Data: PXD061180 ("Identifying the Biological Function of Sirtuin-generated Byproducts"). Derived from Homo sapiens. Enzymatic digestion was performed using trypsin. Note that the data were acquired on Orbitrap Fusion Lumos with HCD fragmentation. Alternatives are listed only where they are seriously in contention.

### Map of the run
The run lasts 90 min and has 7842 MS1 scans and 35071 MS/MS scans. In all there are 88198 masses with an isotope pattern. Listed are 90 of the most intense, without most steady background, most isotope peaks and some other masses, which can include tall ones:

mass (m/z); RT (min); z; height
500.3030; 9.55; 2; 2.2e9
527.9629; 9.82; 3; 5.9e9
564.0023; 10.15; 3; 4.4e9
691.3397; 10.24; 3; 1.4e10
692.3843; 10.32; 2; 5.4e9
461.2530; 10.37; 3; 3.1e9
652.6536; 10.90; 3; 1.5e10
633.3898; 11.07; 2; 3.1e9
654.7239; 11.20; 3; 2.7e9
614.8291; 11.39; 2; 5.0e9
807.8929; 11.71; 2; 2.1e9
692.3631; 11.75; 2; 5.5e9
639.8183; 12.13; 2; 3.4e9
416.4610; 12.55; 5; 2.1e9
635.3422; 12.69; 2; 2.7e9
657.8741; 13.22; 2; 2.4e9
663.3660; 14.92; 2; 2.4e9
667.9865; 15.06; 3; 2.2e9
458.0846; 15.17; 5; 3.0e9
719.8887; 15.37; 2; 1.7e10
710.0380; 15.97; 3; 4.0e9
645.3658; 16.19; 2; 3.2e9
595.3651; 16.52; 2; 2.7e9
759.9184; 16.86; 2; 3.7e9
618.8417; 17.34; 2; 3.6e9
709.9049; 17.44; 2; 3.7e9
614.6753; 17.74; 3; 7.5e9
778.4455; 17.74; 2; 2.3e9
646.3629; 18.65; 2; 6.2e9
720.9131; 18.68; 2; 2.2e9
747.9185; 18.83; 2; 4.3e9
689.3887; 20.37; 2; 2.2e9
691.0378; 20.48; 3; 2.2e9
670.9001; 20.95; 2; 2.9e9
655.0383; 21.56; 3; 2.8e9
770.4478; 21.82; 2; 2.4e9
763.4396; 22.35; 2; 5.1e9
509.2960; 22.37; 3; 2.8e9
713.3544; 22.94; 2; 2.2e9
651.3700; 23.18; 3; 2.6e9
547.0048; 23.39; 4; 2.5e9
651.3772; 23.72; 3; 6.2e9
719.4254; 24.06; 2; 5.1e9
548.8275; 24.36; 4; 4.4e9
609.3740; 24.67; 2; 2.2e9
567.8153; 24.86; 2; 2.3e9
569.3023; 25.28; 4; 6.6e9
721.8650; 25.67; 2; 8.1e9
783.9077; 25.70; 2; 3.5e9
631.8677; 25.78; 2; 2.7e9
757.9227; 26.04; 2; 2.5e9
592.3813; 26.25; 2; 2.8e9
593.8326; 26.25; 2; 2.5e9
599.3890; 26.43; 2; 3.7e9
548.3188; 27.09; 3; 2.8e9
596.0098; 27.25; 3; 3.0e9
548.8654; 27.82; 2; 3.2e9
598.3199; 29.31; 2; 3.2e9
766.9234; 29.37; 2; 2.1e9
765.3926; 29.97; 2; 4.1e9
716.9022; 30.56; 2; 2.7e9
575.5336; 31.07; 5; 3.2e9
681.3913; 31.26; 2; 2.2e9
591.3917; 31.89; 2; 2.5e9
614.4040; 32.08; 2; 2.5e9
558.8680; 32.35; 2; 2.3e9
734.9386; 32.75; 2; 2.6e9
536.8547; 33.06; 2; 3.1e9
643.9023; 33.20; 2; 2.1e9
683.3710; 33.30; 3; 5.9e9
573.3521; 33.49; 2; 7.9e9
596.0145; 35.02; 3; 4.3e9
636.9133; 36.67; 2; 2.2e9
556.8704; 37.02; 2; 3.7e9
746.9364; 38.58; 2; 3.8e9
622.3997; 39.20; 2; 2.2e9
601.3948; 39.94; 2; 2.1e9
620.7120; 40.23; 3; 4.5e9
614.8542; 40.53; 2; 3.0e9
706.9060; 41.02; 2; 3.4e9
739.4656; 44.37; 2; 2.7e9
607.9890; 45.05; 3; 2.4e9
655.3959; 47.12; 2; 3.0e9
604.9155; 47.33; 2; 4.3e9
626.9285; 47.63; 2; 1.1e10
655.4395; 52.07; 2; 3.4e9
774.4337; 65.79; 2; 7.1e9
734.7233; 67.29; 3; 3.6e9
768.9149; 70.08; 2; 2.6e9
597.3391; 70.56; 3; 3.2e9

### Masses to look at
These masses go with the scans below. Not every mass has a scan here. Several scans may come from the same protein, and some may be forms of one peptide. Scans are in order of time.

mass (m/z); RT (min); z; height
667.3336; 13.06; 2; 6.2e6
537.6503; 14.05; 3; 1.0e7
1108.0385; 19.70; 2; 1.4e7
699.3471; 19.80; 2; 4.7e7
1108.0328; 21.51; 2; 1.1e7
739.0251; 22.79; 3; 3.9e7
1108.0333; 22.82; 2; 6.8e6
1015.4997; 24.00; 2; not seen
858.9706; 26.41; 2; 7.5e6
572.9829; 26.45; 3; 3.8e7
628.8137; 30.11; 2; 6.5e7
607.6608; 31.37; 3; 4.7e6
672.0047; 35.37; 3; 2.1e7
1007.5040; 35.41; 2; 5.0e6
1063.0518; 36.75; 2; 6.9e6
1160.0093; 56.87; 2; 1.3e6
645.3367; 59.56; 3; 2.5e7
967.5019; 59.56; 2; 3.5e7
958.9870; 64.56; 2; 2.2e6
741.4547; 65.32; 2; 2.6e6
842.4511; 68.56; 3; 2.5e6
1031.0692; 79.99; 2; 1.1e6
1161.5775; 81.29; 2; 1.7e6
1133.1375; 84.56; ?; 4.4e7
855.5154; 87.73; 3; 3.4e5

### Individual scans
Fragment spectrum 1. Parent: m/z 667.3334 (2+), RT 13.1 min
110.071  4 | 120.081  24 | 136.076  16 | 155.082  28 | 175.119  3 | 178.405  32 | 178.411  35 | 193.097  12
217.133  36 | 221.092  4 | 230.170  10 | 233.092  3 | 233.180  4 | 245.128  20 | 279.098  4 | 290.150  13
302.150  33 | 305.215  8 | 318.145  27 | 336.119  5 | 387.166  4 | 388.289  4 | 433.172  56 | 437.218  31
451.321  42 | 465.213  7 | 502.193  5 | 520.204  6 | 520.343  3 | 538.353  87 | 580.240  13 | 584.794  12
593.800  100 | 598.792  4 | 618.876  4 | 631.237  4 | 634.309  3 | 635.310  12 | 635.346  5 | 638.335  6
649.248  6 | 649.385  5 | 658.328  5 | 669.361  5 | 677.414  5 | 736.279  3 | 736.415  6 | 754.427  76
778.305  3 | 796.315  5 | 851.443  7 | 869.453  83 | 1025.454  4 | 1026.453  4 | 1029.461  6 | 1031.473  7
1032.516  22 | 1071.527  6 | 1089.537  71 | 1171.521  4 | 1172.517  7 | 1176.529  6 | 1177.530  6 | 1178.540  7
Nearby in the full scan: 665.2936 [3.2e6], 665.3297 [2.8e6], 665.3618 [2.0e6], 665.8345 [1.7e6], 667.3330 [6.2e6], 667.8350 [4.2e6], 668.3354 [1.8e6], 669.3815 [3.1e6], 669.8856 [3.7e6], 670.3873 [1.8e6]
Fragment ions: {"451.321": "y1 +K[TMTpro]", "538.353": "y2 +S", "754.427": "y4 +SE", "869.453": "y5 +D", "1032.516": "y6 +Y", "1089.537": "y7 +G", "593.800": "y8++ +P", "245.128": "b2 +FP", "302.150": "b3 +G", "465.213": "b4 +Y", "580.240": "b5 +D", "796.315": "b7 +SE", "520.343": "y2-H2O", "649.385": "y3-H2O", "736.415": "y4-H2O", "851.443": "y5-H2O", "1071.527": "y7-H2O", "584.794": "y8-H2O++", "778.305": "b7-H2O", "217.133": "a2", "437.218": "a4", "658.328": "precursor-H2O++", "155.082": "int. PG", "193.097": "int. GY-CO", "221.092": "int. GY", "279.098": "int. YD", "318.145": "int. PGY", "336.119": "int. GYD", "433.172": "int. PGYD", "520.204": "int. PGYDS", "649.248": "int. PGYDSE", "120.081": "immonium F", "136.076": "immonium Y", "305.215": "intact tag"}
Likeliest peptide: FPGYDSESK[TMTpro] [almost certain, 99%]

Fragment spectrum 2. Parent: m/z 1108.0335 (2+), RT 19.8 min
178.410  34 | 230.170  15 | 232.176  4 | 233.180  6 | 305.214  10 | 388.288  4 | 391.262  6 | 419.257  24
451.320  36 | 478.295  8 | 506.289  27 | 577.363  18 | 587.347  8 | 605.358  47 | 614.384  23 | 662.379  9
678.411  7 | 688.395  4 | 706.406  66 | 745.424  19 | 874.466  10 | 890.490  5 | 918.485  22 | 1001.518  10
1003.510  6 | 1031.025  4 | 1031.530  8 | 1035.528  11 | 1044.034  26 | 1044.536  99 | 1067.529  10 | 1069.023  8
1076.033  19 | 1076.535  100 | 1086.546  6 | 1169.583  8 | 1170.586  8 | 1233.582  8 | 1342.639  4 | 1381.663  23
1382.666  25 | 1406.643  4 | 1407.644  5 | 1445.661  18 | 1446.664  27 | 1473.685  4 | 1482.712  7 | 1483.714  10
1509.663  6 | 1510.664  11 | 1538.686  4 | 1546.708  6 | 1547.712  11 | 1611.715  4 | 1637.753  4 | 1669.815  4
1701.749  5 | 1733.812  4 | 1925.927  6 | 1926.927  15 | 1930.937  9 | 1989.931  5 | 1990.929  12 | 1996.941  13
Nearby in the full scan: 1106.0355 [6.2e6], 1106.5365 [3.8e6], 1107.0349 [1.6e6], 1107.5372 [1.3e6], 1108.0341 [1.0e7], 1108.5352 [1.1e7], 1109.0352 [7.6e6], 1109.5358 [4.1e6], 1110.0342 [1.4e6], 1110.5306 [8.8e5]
Fragment ions: {"451.320": "y1 +K[TMTpro]", "614.384": "y2 +Y", "745.424": "y3 +M", "874.466": "y4 +E", "1003.510": "y5 +E", "1509.663": "y9", "419.257": "b1 +[TMTpro]-N", "506.289": "b2 +S", "605.358": "b3 +V", "706.406": "b4 +T", "918.485": "b6 +PD", "1086.546": "y6-CH4SO", "1233.582": "y7-CH4SO", "1445.661": "y9-CH4SO", "1546.708": "y10-CH4SO", "587.347": "b3-H2O", "688.395": "b4-H2O", "1001.518": "b7-CH4SO", "1406.643": "b10-CH4SO", "391.262": "a1", "478.295": "a2", "577.363": "a3", "678.411": "a4", "890.490": "a6", "1076.033": "precursor-CH4SO++", "305.214": "intact tag", "1407.644": "b10-CH4SO M+1", "1446.664": "y9-CH4SO M+1", "1547.712": "y10-CH4SO M+1"}
Likeliest peptide: [TMTpro]-NSVTPDM[Oxidation]M[Oxidation]EEMYK[TMTpro] [almost certain, 99%]

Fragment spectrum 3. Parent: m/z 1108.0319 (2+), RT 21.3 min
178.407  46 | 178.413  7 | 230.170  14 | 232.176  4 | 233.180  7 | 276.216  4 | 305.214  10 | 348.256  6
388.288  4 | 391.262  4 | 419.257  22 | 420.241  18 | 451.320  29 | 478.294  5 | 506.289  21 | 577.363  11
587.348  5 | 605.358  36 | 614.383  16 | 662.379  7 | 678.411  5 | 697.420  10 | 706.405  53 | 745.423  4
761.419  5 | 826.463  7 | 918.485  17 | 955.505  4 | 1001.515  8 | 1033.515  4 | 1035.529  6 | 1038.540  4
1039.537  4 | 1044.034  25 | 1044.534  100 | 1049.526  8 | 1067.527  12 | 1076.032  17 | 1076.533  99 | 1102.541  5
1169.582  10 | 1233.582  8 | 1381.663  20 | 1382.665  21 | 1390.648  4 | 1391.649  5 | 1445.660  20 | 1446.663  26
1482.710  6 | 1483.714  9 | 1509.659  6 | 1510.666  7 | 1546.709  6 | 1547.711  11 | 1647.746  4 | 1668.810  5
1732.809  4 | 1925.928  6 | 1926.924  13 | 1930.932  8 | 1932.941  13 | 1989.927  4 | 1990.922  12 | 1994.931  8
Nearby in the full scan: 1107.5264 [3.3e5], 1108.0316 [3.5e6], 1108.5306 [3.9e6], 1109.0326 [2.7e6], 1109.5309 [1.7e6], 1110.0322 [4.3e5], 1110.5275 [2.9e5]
Same precursor as scan 2, but 2 min later. A modification may sit on another residue here, which would move the fragments between the two sites. The peaks in common include that scan's b1, b2, b3, b4, b6, y1, y2 and y9.
Fragment ions: {"451.320": "y1 +K[TMTpro]", "614.383": "y2 +Y", "761.419": "y3 +M[Oxidation]", "1509.659": "y9", "419.257": "b1 +[TMTpro]-N", "506.289": "b2 +S", "605.358": "b3 +V", "706.405": "b4 +T", "918.485": "b6 +PD", "1049.526": "b7 +M", "697.420": "y3-CH4SO", "826.463": "y4-CH4SO", "955.505": "y5-CH4SO", "1102.541": "y6-CH4SO", "1233.582": "y7-CH4SO", "1445.660": "y9-CH4SO", "1546.709": "y10-CH4SO", "1732.809": "y12-CH4SO", "587.348": "b3-H2O", "1390.648": "b10-CH4SO", "391.262": "a1", "478.294": "a2", "577.363": "a3", "678.411": "a4", "1076.032": "precursor-CH4SO++", "305.214": "intact tag", "1391.649": "b10-CH4SO M+1", "1446.663": "y9-CH4SO M+1", "1510.666": "y9 M+1", "1547.711": "y10-CH4SO M+1"}
Likeliest peptide: [TMTpro]-NSVTPDMM[Oxidation]EEM[Oxidation]YK[TMTpro] [highly likely, 95%]

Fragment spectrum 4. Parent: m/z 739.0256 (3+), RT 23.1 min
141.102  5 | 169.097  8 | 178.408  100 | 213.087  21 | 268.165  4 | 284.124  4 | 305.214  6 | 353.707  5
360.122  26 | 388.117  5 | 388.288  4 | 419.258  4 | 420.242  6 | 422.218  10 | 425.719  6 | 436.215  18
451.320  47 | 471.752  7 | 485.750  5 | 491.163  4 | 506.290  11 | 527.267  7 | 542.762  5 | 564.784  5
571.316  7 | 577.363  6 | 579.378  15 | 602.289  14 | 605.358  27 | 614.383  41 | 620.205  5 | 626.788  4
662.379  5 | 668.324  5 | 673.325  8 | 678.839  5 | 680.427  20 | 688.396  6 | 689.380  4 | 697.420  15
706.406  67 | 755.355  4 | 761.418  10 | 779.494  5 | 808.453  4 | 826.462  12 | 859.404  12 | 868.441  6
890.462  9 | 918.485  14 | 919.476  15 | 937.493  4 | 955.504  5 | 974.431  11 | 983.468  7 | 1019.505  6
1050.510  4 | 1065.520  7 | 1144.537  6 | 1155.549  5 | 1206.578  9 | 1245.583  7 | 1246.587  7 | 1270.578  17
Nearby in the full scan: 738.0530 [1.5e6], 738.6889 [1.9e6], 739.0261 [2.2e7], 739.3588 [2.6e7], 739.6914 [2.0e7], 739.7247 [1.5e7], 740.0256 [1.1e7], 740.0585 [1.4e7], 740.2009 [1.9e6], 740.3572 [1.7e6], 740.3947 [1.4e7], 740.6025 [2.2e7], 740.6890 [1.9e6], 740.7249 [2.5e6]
The same neutral mass as scan 2, in a different charge state, but 3 min later. A modification may sit on another residue here, which would move the fragments between the two sites. The peaks in common include that scan's b1, b2, b3, b4, b6, y1 and y2.
Fragment ions: {"451.320": "y1 +K[TMTpro]", "614.383": "y2 +Y", "761.418": "y3 +M[Oxidation]", "890.462": "y4 +E", "1019.505": "y5 +E", "419.258": "b1 +[TMTpro]-N", "506.290": "b2 +S", "605.358": "b3 +V", "706.406": "b4 +T", "918.485": "b6 +PD", "1065.520": "b7 +M[Oxidation]", "697.420": "y3-CH4SO", "826.462": "y4-CH4SO", "955.504": "y5-CH4SO", "688.396": "b4-H2O", "689.380": "b4-NH3", "577.363": "a3", "360.122": "int. PDM[Oxidation]", "491.163": "int. PDM[Oxidation]M", "620.205": "int. PDM[Oxidation]ME", "305.214": "intact tag"}
Likeliest peptide: [TMTpro]-NSVTPDM[Oxidation]MEEM[Oxidation]YK[TMTpro] [highly likely, 90%]; else [TMTpro]-NSVTPDMM[Oxidation]EEM[Oxidation]YK[TMTpro] [less likely, 10%]
Same sequence; the site is what is uncertain.

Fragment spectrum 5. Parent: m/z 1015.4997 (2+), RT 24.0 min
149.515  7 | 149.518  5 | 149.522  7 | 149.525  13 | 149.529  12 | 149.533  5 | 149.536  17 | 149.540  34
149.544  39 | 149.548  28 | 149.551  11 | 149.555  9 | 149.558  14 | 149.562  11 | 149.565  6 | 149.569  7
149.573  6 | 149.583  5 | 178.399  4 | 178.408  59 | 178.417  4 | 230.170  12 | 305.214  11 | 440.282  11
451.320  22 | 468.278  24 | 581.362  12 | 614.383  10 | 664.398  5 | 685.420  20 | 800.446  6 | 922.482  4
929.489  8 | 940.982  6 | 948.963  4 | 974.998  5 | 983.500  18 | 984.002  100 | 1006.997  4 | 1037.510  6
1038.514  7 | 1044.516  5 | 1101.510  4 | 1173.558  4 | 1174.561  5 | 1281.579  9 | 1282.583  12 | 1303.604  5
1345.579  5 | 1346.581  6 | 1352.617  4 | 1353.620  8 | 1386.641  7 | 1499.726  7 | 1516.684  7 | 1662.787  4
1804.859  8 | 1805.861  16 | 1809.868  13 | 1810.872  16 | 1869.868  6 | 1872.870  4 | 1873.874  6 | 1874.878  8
Fragment ions: {"451.320": "y1 +K[TMTpro]", "614.383": "y2 +Y", "685.420": "y3 +A", "800.446": "y4 +D", "929.489": "y5 +E", "1044.516": "y6 +D", "1173.558": "y7 +E", "468.278": "b1 +[TMTpro]-Y", "581.362": "b2 +L", "1101.510": "b6", "1345.579": "b8 +ED", "664.398": "b3-CH4SO", "922.482": "b5-CH4SO", "1037.510": "b6-CH4SO", "1281.579": "b8-CH4SO", "1352.617": "b9-CH4SO", "440.282": "a1", "983.500": "precursor-CH4SO++", "305.214": "intact tag", "1038.514": "b6-CH4SO M+1", "1174.561": "y7 M+1", "1282.583": "b8-CH4SO M+1", "1346.581": "b8 M+1"}
Likeliest peptide: [TMTpro]-YLM[Oxidation]EEDEDAYK[TMTpro] [almost certain, 99%]

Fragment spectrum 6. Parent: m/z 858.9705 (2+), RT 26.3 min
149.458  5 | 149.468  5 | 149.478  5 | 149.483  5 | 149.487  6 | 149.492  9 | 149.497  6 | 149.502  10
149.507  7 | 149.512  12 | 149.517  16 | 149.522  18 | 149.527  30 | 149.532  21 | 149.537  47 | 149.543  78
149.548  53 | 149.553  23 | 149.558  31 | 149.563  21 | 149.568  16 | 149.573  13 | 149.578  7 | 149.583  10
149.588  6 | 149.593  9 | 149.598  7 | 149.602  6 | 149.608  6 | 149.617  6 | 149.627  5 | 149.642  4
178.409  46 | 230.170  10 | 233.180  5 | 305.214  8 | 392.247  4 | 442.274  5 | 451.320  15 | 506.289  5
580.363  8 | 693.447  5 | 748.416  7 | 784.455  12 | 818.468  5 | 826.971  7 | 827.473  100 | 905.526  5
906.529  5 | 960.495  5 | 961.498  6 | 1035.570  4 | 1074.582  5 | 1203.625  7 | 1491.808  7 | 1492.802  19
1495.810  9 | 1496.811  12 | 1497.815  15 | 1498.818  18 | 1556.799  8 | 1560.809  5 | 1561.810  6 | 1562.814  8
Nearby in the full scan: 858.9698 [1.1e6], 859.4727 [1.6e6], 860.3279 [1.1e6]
Fragment ions: {"451.320": "y1 +K[TMTpro]", "580.363": "y2 +E", "693.447": "y3 +I", "392.247": "b1 +[TMTpro]-S", "506.289": "b2 +N", "748.416": "b4 +LE", "905.526": "y5-CH4SO", "960.495": "b6-CH4SO", "826.971": "precursor-CH4SO++", "305.214": "intact tag"}
Likeliest peptide: [TMTpro]-SNLEM[Oxidation]EIEK[TMTpro] [highly likely, 90%]

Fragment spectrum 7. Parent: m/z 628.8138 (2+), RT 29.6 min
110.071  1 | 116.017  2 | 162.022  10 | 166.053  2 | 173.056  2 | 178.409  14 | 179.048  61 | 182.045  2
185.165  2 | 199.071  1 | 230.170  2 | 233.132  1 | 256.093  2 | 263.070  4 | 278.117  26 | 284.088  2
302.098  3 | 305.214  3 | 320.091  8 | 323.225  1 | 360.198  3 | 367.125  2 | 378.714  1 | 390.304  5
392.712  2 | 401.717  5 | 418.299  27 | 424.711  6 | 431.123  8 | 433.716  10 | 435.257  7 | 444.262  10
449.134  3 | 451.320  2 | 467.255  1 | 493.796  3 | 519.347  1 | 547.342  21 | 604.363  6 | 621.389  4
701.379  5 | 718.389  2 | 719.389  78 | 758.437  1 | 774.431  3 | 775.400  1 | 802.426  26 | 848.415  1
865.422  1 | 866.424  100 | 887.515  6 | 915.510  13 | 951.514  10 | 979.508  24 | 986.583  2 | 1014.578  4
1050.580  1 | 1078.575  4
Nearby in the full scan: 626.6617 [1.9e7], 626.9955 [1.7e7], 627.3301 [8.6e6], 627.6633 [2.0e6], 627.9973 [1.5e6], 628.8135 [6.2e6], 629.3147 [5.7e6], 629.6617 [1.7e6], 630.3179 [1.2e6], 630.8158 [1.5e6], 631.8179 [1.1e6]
Fragment ions: {"179.048": "y1 +C[Carbamidomethyl]", "278.117": "y2 +V", "418.299": "b1 +[TMTpro]-I", "547.342": "b2 +E", "604.363": "b3 +G", "719.389": "b4 +D", "866.424": "b5 +M[Oxidation]", "979.508": "b6 +I", "1078.575": "b7 +V", "701.379": "b4-H2O", "802.426": "b5-CH4SO", "848.415": "b5-H2O", "915.510": "b6-CH4SO", "1014.578": "b7-CH4SO", "390.304": "a1", "519.347": "a2", "951.514": "a6", "1050.580": "a7", "173.056": "int. GD", "263.070": "int. DM[Oxidation]", "284.088": "int. EGD-H2O", "302.098": "int. EGD", "320.091": "int. GDM[Oxidation]", "449.134": "int. EGDM[Oxidation]", "305.214": "intact tag"}
Likeliest peptide: [TMTpro]-IEGDM[Oxidation]IVC[Carbamidomethyl] [almost certain, 99%]

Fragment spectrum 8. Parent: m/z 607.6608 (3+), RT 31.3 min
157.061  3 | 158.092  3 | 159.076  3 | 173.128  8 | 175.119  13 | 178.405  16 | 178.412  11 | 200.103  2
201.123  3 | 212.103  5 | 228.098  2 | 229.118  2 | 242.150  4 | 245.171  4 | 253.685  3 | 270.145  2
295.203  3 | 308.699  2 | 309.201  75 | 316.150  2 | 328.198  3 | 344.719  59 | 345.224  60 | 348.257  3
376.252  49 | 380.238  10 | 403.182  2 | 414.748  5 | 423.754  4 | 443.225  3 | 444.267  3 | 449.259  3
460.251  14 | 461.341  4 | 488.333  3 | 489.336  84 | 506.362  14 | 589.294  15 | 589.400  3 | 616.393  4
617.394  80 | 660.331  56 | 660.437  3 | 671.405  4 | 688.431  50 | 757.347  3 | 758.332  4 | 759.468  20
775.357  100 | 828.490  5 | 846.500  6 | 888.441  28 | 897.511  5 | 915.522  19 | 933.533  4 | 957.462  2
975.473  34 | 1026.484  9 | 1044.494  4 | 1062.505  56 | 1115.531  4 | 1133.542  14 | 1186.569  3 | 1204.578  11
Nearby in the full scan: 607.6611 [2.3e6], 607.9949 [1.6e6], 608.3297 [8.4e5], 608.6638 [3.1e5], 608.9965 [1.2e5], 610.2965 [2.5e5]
Fragment ions: {"175.119": "y1 +R", "345.224": "y3 +GL", "460.251": "y4 +D", "589.294": "y5 +E", "660.331": "y6 +A", "775.357": "y7 +D", "888.441": "y8 +I", "975.473": "y9 +S", "1062.505": "y10 +S", "1133.542": "y11 +A", "1204.578": "y12 +A", "376.252": "b1 +[TMTpro]-A", "489.336": "b2 +I", "617.394": "b3 +Q", "688.431": "b4 +A", "759.468": "b5 +A", "846.500": "b6 +S", "933.533": "b7 +S", "158.092": "y1-NH3", "328.198": "y3-NH3", "443.225": "y4-NH3", "757.347": "y7-H2O", "758.332": "y7-NH3", "957.462": "y9-H2O", "1044.494": "y10-H2O", "1115.531": "y11-H2O", "1186.569": "y12-H2O", "671.405": "b4-NH3", "828.490": "b6-H2O", "915.522": "b7-H2O", "348.257": "a1", "461.341": "a2", "589.400": "a3", "660.437": "a4", "159.076": "int. AS", "173.128": "int. SI-CO", "200.103": "int. QA", "201.123": "int. SI", "229.118": "int. ID", "242.150": "int. IQ", "316.150": "int. SID", "403.182": "int. SSID"}
Likeliest peptide: [TMTpro]-AIQAASSIDAEDGLR [almost certain, 99%]

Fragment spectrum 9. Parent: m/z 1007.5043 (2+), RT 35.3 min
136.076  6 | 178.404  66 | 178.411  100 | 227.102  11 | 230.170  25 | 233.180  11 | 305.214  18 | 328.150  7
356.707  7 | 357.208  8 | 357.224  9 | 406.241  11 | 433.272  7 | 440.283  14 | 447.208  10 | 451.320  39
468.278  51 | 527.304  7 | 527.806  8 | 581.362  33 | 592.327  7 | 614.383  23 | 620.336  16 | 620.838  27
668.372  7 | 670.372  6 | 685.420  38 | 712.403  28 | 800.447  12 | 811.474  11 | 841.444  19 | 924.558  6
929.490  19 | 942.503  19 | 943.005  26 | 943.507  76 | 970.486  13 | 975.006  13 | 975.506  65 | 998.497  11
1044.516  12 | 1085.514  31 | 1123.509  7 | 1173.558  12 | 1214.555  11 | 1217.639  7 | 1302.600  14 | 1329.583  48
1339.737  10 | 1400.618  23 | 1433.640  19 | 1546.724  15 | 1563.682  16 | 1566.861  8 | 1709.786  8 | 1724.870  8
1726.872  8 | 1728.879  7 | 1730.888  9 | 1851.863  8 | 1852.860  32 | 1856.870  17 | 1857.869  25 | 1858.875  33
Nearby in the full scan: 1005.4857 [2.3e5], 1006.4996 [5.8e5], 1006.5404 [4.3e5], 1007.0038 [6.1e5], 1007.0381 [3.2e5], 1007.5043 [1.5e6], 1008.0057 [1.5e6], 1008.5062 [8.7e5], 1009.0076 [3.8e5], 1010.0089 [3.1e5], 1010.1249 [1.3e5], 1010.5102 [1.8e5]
Compared with scan 5, the neutral mass is about 15.99 Da lighter. The peaks in common include that scan's b2, y1, y2, y3, y4, y5, y6 and y7. Moved by the same mass: that scan's b6 to 1085.514, b8 to 1329.583.
Fragment ions: {"451.320": "y1 +K[TMTpro]", "614.383": "y2 +Y", "685.420": "y3 +A", "800.447": "y4 +D", "929.490": "y5 +E", "1044.516": "y6 +D", "1173.558": "y7 +E", "1302.600": "y8 +E", "1433.640": "y9 +M", "1546.724": "y10 +L", "468.278": "b1 +[TMTpro]-Y", "581.362": "b2 +L", "712.403": "b3 +M", "841.444": "b4 +E", "970.486": "b5 +E", "1085.514": "b6 +D", "1214.555": "b7 +E", "1329.583": "b8 +D", "1400.618": "b9 +A", "1563.682": "b10 +Y", "440.283": "a1", "998.497": "precursor-H2O++", "136.076": "immonium Y", "305.214": "intact tag"}
Likeliest peptide: [TMTpro]-YLMEEDEDAYK[TMTpro] [almost certain, 99%]

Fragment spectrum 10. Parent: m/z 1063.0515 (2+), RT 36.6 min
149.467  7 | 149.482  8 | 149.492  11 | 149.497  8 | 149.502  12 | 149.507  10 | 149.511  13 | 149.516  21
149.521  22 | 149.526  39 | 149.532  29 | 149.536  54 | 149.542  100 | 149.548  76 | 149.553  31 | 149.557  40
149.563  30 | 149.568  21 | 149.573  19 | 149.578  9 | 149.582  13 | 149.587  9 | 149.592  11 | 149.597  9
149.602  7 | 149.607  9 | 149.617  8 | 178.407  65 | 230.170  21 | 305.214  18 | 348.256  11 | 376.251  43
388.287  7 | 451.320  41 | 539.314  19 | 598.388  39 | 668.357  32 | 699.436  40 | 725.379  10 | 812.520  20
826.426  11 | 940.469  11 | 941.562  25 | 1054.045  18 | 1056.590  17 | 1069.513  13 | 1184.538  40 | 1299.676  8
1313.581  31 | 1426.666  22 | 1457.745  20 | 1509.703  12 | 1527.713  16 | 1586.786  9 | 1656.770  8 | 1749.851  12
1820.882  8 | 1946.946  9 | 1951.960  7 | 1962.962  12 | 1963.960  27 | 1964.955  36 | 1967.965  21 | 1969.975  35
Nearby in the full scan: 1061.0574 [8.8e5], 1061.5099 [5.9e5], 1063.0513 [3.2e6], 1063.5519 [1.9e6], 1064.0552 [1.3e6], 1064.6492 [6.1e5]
Fragment ions: {"451.320": "y1 +K[TMTpro]", "598.388": "y2 +F", "699.436": "y3 +T", "812.520": "y4 +L", "941.562": "y5 +E", "1056.590": "y6 +D", "1299.676": "y8 +NE", "1457.745": "y10 +GT", "1586.786": "y11 +E", "1749.851": "y12 +Y", "376.251": "b1 +[TMTpro]-A", "539.314": "b2 +Y", "668.357": "b3 +E", "725.379": "b4 +G", "826.426": "b5 +T", "940.469": "b6 +N", "1069.513": "b7 +E", "1184.538": "b8 +D", "1313.581": "b9 +E", "1426.666": "b10 +L", "1527.713": "b11 +T", "1509.703": "b11-H2O", "1656.770": "b12-H2O", "348.256": "a1", "1054.045": "precursor-H2O++", "305.214": "intact tag"}
Likeliest peptide: [TMTpro]-AYEGTNEDELTFK[TMTpro] [almost certain, 99%]

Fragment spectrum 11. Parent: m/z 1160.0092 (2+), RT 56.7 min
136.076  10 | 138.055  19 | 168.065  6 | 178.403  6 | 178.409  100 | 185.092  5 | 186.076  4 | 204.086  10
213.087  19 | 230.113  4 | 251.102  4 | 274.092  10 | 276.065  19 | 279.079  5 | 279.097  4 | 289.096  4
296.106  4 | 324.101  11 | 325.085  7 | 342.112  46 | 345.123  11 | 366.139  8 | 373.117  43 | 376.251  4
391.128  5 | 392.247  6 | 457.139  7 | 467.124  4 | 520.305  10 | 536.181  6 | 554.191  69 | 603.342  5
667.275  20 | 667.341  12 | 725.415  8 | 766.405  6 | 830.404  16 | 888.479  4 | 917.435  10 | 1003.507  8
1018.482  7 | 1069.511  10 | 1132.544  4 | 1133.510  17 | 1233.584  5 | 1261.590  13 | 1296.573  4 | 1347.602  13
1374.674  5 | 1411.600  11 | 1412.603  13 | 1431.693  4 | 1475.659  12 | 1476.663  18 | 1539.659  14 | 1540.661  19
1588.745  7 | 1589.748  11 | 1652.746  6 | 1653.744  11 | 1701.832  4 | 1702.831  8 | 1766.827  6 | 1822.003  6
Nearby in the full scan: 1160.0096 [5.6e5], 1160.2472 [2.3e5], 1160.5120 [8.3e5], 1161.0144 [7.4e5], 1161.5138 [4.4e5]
Fragment ions: {"342.112": "y2 +C[Carbamidomethyl]Y", "457.139": "y3 +D", "554.191": "y4 +P", "667.275": "y5 +L", "392.247": "b1 +[TMTpro]-S", "520.305": "b2 +Q", "667.341": "b3 +M[Oxidation]", "830.404": "b4 +Y", "917.435": "b5 +S", "1018.482": "b6 +T", "1133.510": "b7 +D", "1296.573": "b8 +Y", "1411.600": "b9 +D", "1539.659": "b10 +Q", "1652.746": "b11 +I", "324.101": "y2-H2O", "536.181": "y4-H2O", "603.342": "b3-CH4SO", "766.405": "b4-CH4SO", "1069.511": "b7-CH4SO", "1347.602": "b9-CH4SO", "1475.659": "b10-CH4SO", "1588.745": "b11-CH4SO", "1701.832": "b12-CH4SO", "373.117": "int. PDC[Carbamidomethyl]", "136.076": "immonium Y", "1412.603": "b9 M+1", "1476.663": "b10-CH4SO M+1", "1540.661": "b10 M+1", "1589.748": "b11-CH4SO M+1", "1653.744": "b11 M+1", "1702.831": "b12-CH4SO M+1"}
Likeliest peptide: [TMTpro]-SQM[Oxidation]YSTDYDQILPDC[Carbamidomethyl]Y [almost certain, 99%]

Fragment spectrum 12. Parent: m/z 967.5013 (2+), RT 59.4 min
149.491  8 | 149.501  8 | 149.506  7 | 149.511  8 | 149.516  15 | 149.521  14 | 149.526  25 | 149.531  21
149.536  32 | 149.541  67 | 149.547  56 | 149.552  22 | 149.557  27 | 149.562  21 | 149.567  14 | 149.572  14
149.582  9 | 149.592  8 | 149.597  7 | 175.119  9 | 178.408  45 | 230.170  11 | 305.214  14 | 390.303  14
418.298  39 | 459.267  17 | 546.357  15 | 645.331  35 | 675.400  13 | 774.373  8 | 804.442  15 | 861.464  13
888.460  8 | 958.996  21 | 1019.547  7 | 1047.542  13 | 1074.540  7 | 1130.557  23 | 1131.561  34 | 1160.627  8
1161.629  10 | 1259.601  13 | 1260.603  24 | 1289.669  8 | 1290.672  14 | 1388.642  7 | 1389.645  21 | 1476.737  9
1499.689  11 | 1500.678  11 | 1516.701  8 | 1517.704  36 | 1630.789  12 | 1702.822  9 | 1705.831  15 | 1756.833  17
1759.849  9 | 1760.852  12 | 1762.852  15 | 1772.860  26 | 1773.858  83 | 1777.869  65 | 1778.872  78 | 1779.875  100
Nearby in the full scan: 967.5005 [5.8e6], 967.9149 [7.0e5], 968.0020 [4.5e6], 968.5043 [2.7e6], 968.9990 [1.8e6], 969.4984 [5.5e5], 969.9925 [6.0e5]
Fragment ions: {"175.119": "y1 +R", "459.267": "y4 +LNG", "645.331": "y6 +GE", "774.373": "y7 +E", "1130.557": "y10 +GWL", "1259.601": "y11 +E", "1388.642": "y12 +E", "1516.701": "y13 +Q", "418.298": "b1 +[TMTpro]-L", "546.357": "b2 +Q", "675.400": "b3 +E", "804.442": "b4 +E", "861.464": "b5 +G", "1047.542": "b6 +W", "1160.627": "b7 +L", "1289.669": "b8 +E", "390.303": "a1", "1019.547": "a6", "305.214": "intact tag", "1161.629": "b7 M+1"}
Likeliest peptide: [TMTpro]-LQEEGWLEGELNGR [almost certain, 99%]

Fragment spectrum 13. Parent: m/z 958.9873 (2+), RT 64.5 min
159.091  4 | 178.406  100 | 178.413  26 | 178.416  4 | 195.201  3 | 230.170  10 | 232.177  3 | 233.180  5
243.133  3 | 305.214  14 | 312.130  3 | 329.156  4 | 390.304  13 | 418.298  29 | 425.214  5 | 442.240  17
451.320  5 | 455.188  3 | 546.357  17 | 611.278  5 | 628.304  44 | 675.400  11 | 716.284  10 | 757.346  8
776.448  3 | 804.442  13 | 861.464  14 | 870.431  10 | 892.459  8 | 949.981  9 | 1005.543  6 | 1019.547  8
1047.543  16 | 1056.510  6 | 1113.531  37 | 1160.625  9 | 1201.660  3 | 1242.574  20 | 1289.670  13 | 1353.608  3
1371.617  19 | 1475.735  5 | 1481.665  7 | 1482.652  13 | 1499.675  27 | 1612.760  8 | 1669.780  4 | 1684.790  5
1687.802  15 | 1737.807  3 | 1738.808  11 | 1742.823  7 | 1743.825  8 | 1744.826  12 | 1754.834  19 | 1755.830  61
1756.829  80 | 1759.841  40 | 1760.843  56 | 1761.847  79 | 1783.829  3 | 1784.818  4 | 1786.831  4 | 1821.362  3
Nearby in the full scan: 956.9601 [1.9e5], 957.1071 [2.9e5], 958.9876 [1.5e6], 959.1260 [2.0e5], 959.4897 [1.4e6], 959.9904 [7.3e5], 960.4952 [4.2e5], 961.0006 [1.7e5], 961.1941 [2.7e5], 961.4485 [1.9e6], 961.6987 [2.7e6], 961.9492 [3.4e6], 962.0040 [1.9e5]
Compared with scan 12, this peptide measures about 17.03 Da lighter. Shared peaks include scan 12's b1, b2, b3, b4, b5, b6, b7 and b8. Shifted by that mass: that scan's y4 to 442.240, y6 to 628.304, y7 to 757.346, y10 to 1113.531, y11 to 1242.574.
Fragment ions: {"329.156": "y3 +N[Ammonia-loss]GR", "442.240": "y4 +L", "628.304": "y6 +GE", "757.346": "y7 +E", "870.431": "y8 +L", "1056.510": "y9 +W", "1113.531": "y10 +G", "1242.574": "y11 +E", "1371.617": "y12 +E", "1499.675": "y13 +Q", "418.298": "b1 +[TMTpro]-L", "546.357": "b2 +Q", "675.400": "b3 +E", "804.442": "b4 +E", "861.464": "b5 +G", "1047.543": "b6 +W", "1160.625": "b7 +L", "1289.670": "b8 +E", "1475.735": "b10 +GE", "312.130": "y3-NH3", "425.214": "y4-NH3", "611.278": "y6-NH3", "1353.608": "y12-H2O", "1481.665": "y13-H2O", "1482.652": "y13-NH3", "390.304": "a1", "776.448": "a4", "1019.547": "a6", "949.981": "precursor-H2O++", "159.091": "immonium W", "305.214": "intact tag"}
Likeliest peptide: [TMTpro]-LQEEGWLEGELN[Ammonia-loss]GR [more likely than not, 70%]; else another sequence or form [less likely, 30%]

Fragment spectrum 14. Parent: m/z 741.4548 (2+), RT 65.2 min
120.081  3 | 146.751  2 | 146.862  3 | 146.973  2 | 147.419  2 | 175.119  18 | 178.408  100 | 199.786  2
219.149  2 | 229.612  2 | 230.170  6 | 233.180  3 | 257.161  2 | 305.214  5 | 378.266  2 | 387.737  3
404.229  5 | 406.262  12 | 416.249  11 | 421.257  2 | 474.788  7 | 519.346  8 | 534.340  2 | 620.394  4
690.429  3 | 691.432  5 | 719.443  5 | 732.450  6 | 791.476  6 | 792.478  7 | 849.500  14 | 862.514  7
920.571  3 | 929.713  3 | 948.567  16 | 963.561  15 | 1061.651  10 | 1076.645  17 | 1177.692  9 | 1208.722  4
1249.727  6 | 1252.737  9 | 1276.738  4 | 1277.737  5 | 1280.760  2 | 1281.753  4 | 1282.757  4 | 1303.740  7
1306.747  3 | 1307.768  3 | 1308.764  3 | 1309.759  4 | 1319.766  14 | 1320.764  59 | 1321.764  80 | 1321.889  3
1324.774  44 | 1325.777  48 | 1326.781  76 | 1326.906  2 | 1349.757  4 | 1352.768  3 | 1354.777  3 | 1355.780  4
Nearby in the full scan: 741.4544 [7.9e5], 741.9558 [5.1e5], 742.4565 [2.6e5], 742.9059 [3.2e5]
Fragment ions: {"175.119": "y1 +R", "421.257": "y3 +FV", "534.340": "y4 +L", "690.429": "y6 +GV", "791.476": "y7 +T", "862.514": "y8 +A", "963.561": "y9 +T", "1076.645": "y10 +I", "406.262": "b1 +[TMTpro]-T", "519.346": "b2 +I", "620.394": "b3 +T", "691.432": "b4 +A", "792.478": "b5 +T", "849.500": "b6 +G", "948.567": "b7 +V", "1061.651": "b8 +L", "1208.722": "b9 +F", "257.161": "y2-NH3", "404.229": "y3-NH3", "378.266": "a1", "920.571": "a7", "732.450": "precursor-H2O++", "120.081": "immonium F", "305.214": "intact tag"}
Likeliest peptide: [TMTpro]-TITATGVLFVR [almost certain, 99%]

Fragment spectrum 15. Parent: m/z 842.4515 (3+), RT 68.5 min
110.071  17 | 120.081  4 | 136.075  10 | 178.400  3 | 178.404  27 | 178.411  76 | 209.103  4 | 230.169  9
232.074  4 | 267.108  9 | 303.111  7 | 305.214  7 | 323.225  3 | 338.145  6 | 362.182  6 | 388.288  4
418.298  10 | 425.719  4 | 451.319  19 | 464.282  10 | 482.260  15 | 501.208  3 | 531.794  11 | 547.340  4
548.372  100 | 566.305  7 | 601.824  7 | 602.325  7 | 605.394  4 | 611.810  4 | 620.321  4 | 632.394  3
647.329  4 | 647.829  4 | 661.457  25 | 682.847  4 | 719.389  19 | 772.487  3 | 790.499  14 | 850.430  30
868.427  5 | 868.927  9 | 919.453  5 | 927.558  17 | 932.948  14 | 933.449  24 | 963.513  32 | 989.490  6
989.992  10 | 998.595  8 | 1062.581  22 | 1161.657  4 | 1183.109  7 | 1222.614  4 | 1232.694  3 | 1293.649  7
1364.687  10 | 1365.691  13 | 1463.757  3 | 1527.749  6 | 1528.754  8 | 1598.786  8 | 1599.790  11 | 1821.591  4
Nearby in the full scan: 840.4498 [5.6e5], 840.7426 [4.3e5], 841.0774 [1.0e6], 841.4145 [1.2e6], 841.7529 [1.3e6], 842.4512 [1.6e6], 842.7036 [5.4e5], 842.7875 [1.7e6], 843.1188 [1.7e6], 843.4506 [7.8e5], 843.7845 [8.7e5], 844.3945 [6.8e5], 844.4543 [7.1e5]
Relative to scan 7, the neutral mass is about 1268.72 Da heavier. Recurring here: scan 7's b1, b2 and b4.
Fragment ions: {"451.319": "y1 +K[TMTpro]", "548.372": "y2 +P", "661.457": "y3 +L", "790.499": "y4 +E", "927.558": "y5 +H", "464.282": "y5++", "998.595": "y6 +A", "1161.657": "y7 +Y", "1232.694": "y8 +A", "1463.757": "y10 +C[Carbamidomethyl]A", "418.298": "b1 +[TMTpro]-I", "547.340": "b2 +E", "719.389": "b4 +GD", "850.430": "b5 +M", "963.513": "b6 +I", "1062.581": "b7 +V", "1222.614": "b8 +C[Carbamidomethyl]", "1293.649": "b9 +A", "1364.687": "b10 +A", "1527.749": "b11 +Y", "1598.786": "b12 +A", "868.427": "b13++ +H", "932.948": "b14++ +E", "989.490": "b15++ +L", "772.487": "y4-H2O", "209.103": "int. AH", "232.074": "int. C[Carbamidomethyl]A", "267.108": "int. HE", "303.111": "int. C[Carbamidomethyl]AA", "338.145": "int. AHE", "501.208": "int. YAHE", "110.071": "immonium H", "136.075": "immonium Y", "305.214": "intact tag", "868.927": "b13++ M+1", "933.449": "b14++ M+1", "989.992": "b15++ M+1", "1365.691": "b10 M+1", "1528.754": "b11 M+1", "1599.790": "b12 M+1"}
Likeliest peptide: [TMTpro]-IEGDMIVC[Carbamidomethyl]AAYAHELPK[TMTpro] [almost certain, 99%]

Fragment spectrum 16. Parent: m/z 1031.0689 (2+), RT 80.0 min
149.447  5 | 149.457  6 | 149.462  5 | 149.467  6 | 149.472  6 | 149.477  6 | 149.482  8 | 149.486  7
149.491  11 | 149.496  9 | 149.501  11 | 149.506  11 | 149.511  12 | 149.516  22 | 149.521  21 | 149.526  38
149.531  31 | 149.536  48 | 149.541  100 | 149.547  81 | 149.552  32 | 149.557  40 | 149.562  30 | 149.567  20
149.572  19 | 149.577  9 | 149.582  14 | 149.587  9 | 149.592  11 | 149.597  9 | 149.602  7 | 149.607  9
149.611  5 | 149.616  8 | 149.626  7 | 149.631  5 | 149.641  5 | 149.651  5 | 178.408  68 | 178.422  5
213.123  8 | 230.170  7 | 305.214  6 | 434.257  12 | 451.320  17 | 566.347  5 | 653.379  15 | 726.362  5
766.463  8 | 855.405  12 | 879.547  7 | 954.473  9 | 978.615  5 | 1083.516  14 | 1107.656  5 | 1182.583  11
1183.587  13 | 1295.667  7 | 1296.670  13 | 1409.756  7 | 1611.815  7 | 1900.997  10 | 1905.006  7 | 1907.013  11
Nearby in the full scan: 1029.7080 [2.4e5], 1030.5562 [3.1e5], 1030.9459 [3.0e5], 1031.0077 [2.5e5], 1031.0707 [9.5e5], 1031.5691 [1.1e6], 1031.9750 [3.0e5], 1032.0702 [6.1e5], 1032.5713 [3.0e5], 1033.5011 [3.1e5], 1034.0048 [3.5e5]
Fragment ions: {"451.320": "y1 +K[TMTpro]", "566.347": "y2 +D", "653.379": "y3 +S", "766.463": "y4 +L", "879.547": "y5 +L", "978.615": "y6 +V", "1107.656": "y7 +E", "434.257": "b1 +[TMTpro]-E", "726.362": "b3 +YE", "855.405": "b4 +E", "954.473": "b5 +V", "1083.516": "b6 +E", "1182.583": "b7 +V", "1295.667": "b8 +L", "305.214": "intact tag", "1183.587": "b7 M+1"}
Likeliest peptide: [TMTpro]-EYEEVEVLLSDK[TMTpro] [highly likely, 90%]

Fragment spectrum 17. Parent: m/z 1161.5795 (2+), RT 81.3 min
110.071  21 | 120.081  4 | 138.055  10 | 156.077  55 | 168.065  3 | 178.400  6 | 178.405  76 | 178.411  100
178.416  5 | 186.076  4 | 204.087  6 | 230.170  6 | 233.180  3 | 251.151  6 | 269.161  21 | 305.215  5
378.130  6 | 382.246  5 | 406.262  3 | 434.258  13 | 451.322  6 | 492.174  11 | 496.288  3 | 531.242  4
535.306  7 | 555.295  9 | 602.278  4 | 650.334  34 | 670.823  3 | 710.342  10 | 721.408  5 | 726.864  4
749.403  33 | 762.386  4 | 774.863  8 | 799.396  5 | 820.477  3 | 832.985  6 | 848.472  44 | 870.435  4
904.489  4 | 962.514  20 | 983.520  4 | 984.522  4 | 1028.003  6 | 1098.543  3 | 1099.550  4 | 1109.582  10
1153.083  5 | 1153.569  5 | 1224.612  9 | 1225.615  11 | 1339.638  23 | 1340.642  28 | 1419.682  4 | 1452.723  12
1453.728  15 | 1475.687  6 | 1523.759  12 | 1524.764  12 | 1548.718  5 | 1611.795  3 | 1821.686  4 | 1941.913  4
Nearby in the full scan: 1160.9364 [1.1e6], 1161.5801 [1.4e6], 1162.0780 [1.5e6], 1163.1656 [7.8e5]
Fragment ions: {"156.077": "y1 +H", "269.161": "y2 +L", "382.246": "y3 +L", "496.288": "y4 +N", "799.396": "y7 +SSE", "870.435": "y8 +A", "983.520": "y9 +I", "1098.543": "y10 +D", "434.258": "b1 +[TMTpro]-E", "535.306": "b2 +T", "650.334": "b3 +D", "749.403": "b4 +V", "848.472": "b5 +V", "962.514": "b6 +N", "1109.582": "b7 +F", "1224.612": "b8 +D", "1339.638": "b9 +D", "1452.723": "b10 +I", "1523.759": "b11 +A", "251.151": "y2-H2O", "406.262": "a1", "721.408": "a4", "820.477": "a5", "378.130": "int. FDD", "492.174": "int. NFDD", "110.071": "immonium H", "120.081": "immonium F", "305.215": "intact tag", "984.522": "y9 M+1", "1099.550": "y10 M+1", "1225.615": "b8 M+1", "1340.642": "b9 M+1", "1453.728": "b10 M+1", "1524.764": "b11 M+1"}
Likeliest peptide: [TMTpro]-ETDVVNFDDIASSENLLH [almost certain, 99%]

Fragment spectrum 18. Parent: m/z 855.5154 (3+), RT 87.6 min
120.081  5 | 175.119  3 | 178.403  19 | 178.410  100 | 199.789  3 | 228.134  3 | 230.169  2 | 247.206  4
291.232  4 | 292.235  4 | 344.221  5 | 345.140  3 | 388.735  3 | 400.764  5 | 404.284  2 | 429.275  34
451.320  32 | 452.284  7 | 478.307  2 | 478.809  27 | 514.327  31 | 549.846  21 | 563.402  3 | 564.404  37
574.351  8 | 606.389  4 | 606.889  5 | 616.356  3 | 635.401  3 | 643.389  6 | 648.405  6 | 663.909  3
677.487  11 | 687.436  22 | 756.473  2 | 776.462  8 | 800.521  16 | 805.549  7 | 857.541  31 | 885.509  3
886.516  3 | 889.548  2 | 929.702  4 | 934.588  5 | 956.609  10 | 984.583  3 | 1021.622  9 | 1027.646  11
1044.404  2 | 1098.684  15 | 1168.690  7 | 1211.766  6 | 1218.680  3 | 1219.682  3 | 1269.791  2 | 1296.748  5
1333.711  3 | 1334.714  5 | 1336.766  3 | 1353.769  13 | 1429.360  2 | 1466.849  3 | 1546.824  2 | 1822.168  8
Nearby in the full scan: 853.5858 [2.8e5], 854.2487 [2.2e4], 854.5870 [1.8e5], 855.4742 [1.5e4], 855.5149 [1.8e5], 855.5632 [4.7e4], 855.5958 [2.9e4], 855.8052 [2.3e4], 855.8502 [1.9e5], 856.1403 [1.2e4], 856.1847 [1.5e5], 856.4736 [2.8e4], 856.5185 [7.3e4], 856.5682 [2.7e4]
Fragment ions: {"451.320": "y1 +K[TMTpro]", "564.404": "y2 +L", "677.487": "y3 +I", "805.549": "y4 +Q", "934.588": "y5 +E", "1021.622": "y6 +S", "1168.690": "y7 +F", "1296.748": "y9 +GA", "1353.769": "y10 +G", "1466.849": "y11 +I", "574.351": "b3 +[TMTpro]-PTA", "687.436": "b4 +L", "800.521": "b5 +I", "857.541": "b6 +G", "956.609": "b7 +V", "1027.646": "b8 +A", "1098.684": "b9 +A", "1211.766": "b10 +I", "228.134": "int. GVA", "345.140": "int. SEQ", "120.081": "immonium F"}
Likeliest peptide: [TMTpro]-PTALIGVAAIGGAFSEQILK[TMTpro] [almost certain, 99%]

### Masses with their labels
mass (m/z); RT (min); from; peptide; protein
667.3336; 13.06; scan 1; FPGYDSESK[TMTpro]; RPL5
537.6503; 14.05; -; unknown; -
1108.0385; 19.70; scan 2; [TMTpro]-NSVTPDM[Oxidation]M[Oxidation]EEMYK[TMTpro]; RPL5
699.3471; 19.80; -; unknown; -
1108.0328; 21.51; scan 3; [TMTpro]-NSVTPDMM[Oxidation]EEM[Oxidation]YK[TMTpro]; RPL5
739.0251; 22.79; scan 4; [TMTpro]-NSVTPDM[Oxidation]MEEM[Oxidation]YK[TMTpro] (site uncertain); RPL5
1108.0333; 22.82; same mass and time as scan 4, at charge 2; [TMTpro]-NSVTPDM[Oxidation]MEEM[Oxidation]YK[TMTpro] (site uncertain); RPL5
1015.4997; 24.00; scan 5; [TMTpro]-YLM[Oxidation]EEDEDAYK[TMTpro]; RPL5
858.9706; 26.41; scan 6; [TMTpro]-SNLEM[Oxidation]EIEK[TMTpro]; CD2AP
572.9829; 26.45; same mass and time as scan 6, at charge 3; [TMTpro]-SNLEM[Oxidation]EIEK[TMTpro]; CD2AP
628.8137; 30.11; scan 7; [TMTpro]-IEGDM[Oxidation]IVC[Carbamidomethyl]; RPL5
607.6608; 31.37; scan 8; [TMTpro]-AIQAASSIDAEDGLR; EDEM3
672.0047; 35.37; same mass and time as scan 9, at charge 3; [TMTpro]-YLMEEDEDAYK[TMTpro]; RPL5
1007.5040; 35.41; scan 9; [TMTpro]-YLMEEDEDAYK[TMTpro]; RPL5
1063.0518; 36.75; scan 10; [TMTpro]-AYEGTNEDELTFK[TMTpro]; CD2AP
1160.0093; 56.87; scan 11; [TMTpro]-SQM[Oxidation]YSTDYDQILPDC[Carbamidomethyl]Y; ME1
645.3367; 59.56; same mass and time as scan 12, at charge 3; [TMTpro]-LQEEGWLEGELNGR; CD2AP
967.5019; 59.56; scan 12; [TMTpro]-LQEEGWLEGELNGR; CD2AP
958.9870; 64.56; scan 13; [TMTpro]-LQEEGWLEGELN[Ammonia-loss]GR (uncertain); CD2AP, if the peptide is right
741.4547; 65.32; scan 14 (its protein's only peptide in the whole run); [TMTpro]-TITATGVLFVR; ROR2 (rests on one peptide)
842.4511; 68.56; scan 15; [TMTpro]-IEGDMIVC[Carbamidomethyl]AAYAHELPK[TMTpro]; RPL5
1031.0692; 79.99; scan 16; [TMTpro]-EYEEVEVLLSDK[TMTpro]; EDEM3
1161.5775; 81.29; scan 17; [TMTpro]-ETDVVNFDDIASSENLLH; CD2AP
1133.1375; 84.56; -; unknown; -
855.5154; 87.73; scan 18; [TMTpro]-PTALIGVAAIGGAFSEQILK[TMTpro]; ME1

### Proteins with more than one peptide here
- Scans 1, 2, 3, 4, 5, 7, 9 and 15: 5 peptides of Large ribosomal subunit protein uL18 (RPL5, P46777). These scans cover residues 69-85, 180-188, 210-220 and 229-241 of its 297 residues.
- Scans 6, 10, 12 and 17: 4 peptides of CD2-associated protein (CD2AP, Q9Y5K6). These scans cover residues 32-45, 279-291, 471-488 and 623-631 of its 639 residues. Scan 13 may belong here too.
- Scans 8 and 16: 2 peptides of ER degradation-enhancing alpha-mannosidase-like protein 3 (EDEM3, Q9BZQ6). These scans cover residues 613-627 and 781-792 of its 932 residues.
- Scans 11 and 18: 2 peptides of NADP-dependent malic enzyme (ME1, P48163). These scans cover residues 373-392 and 542-557 of its 572 residues.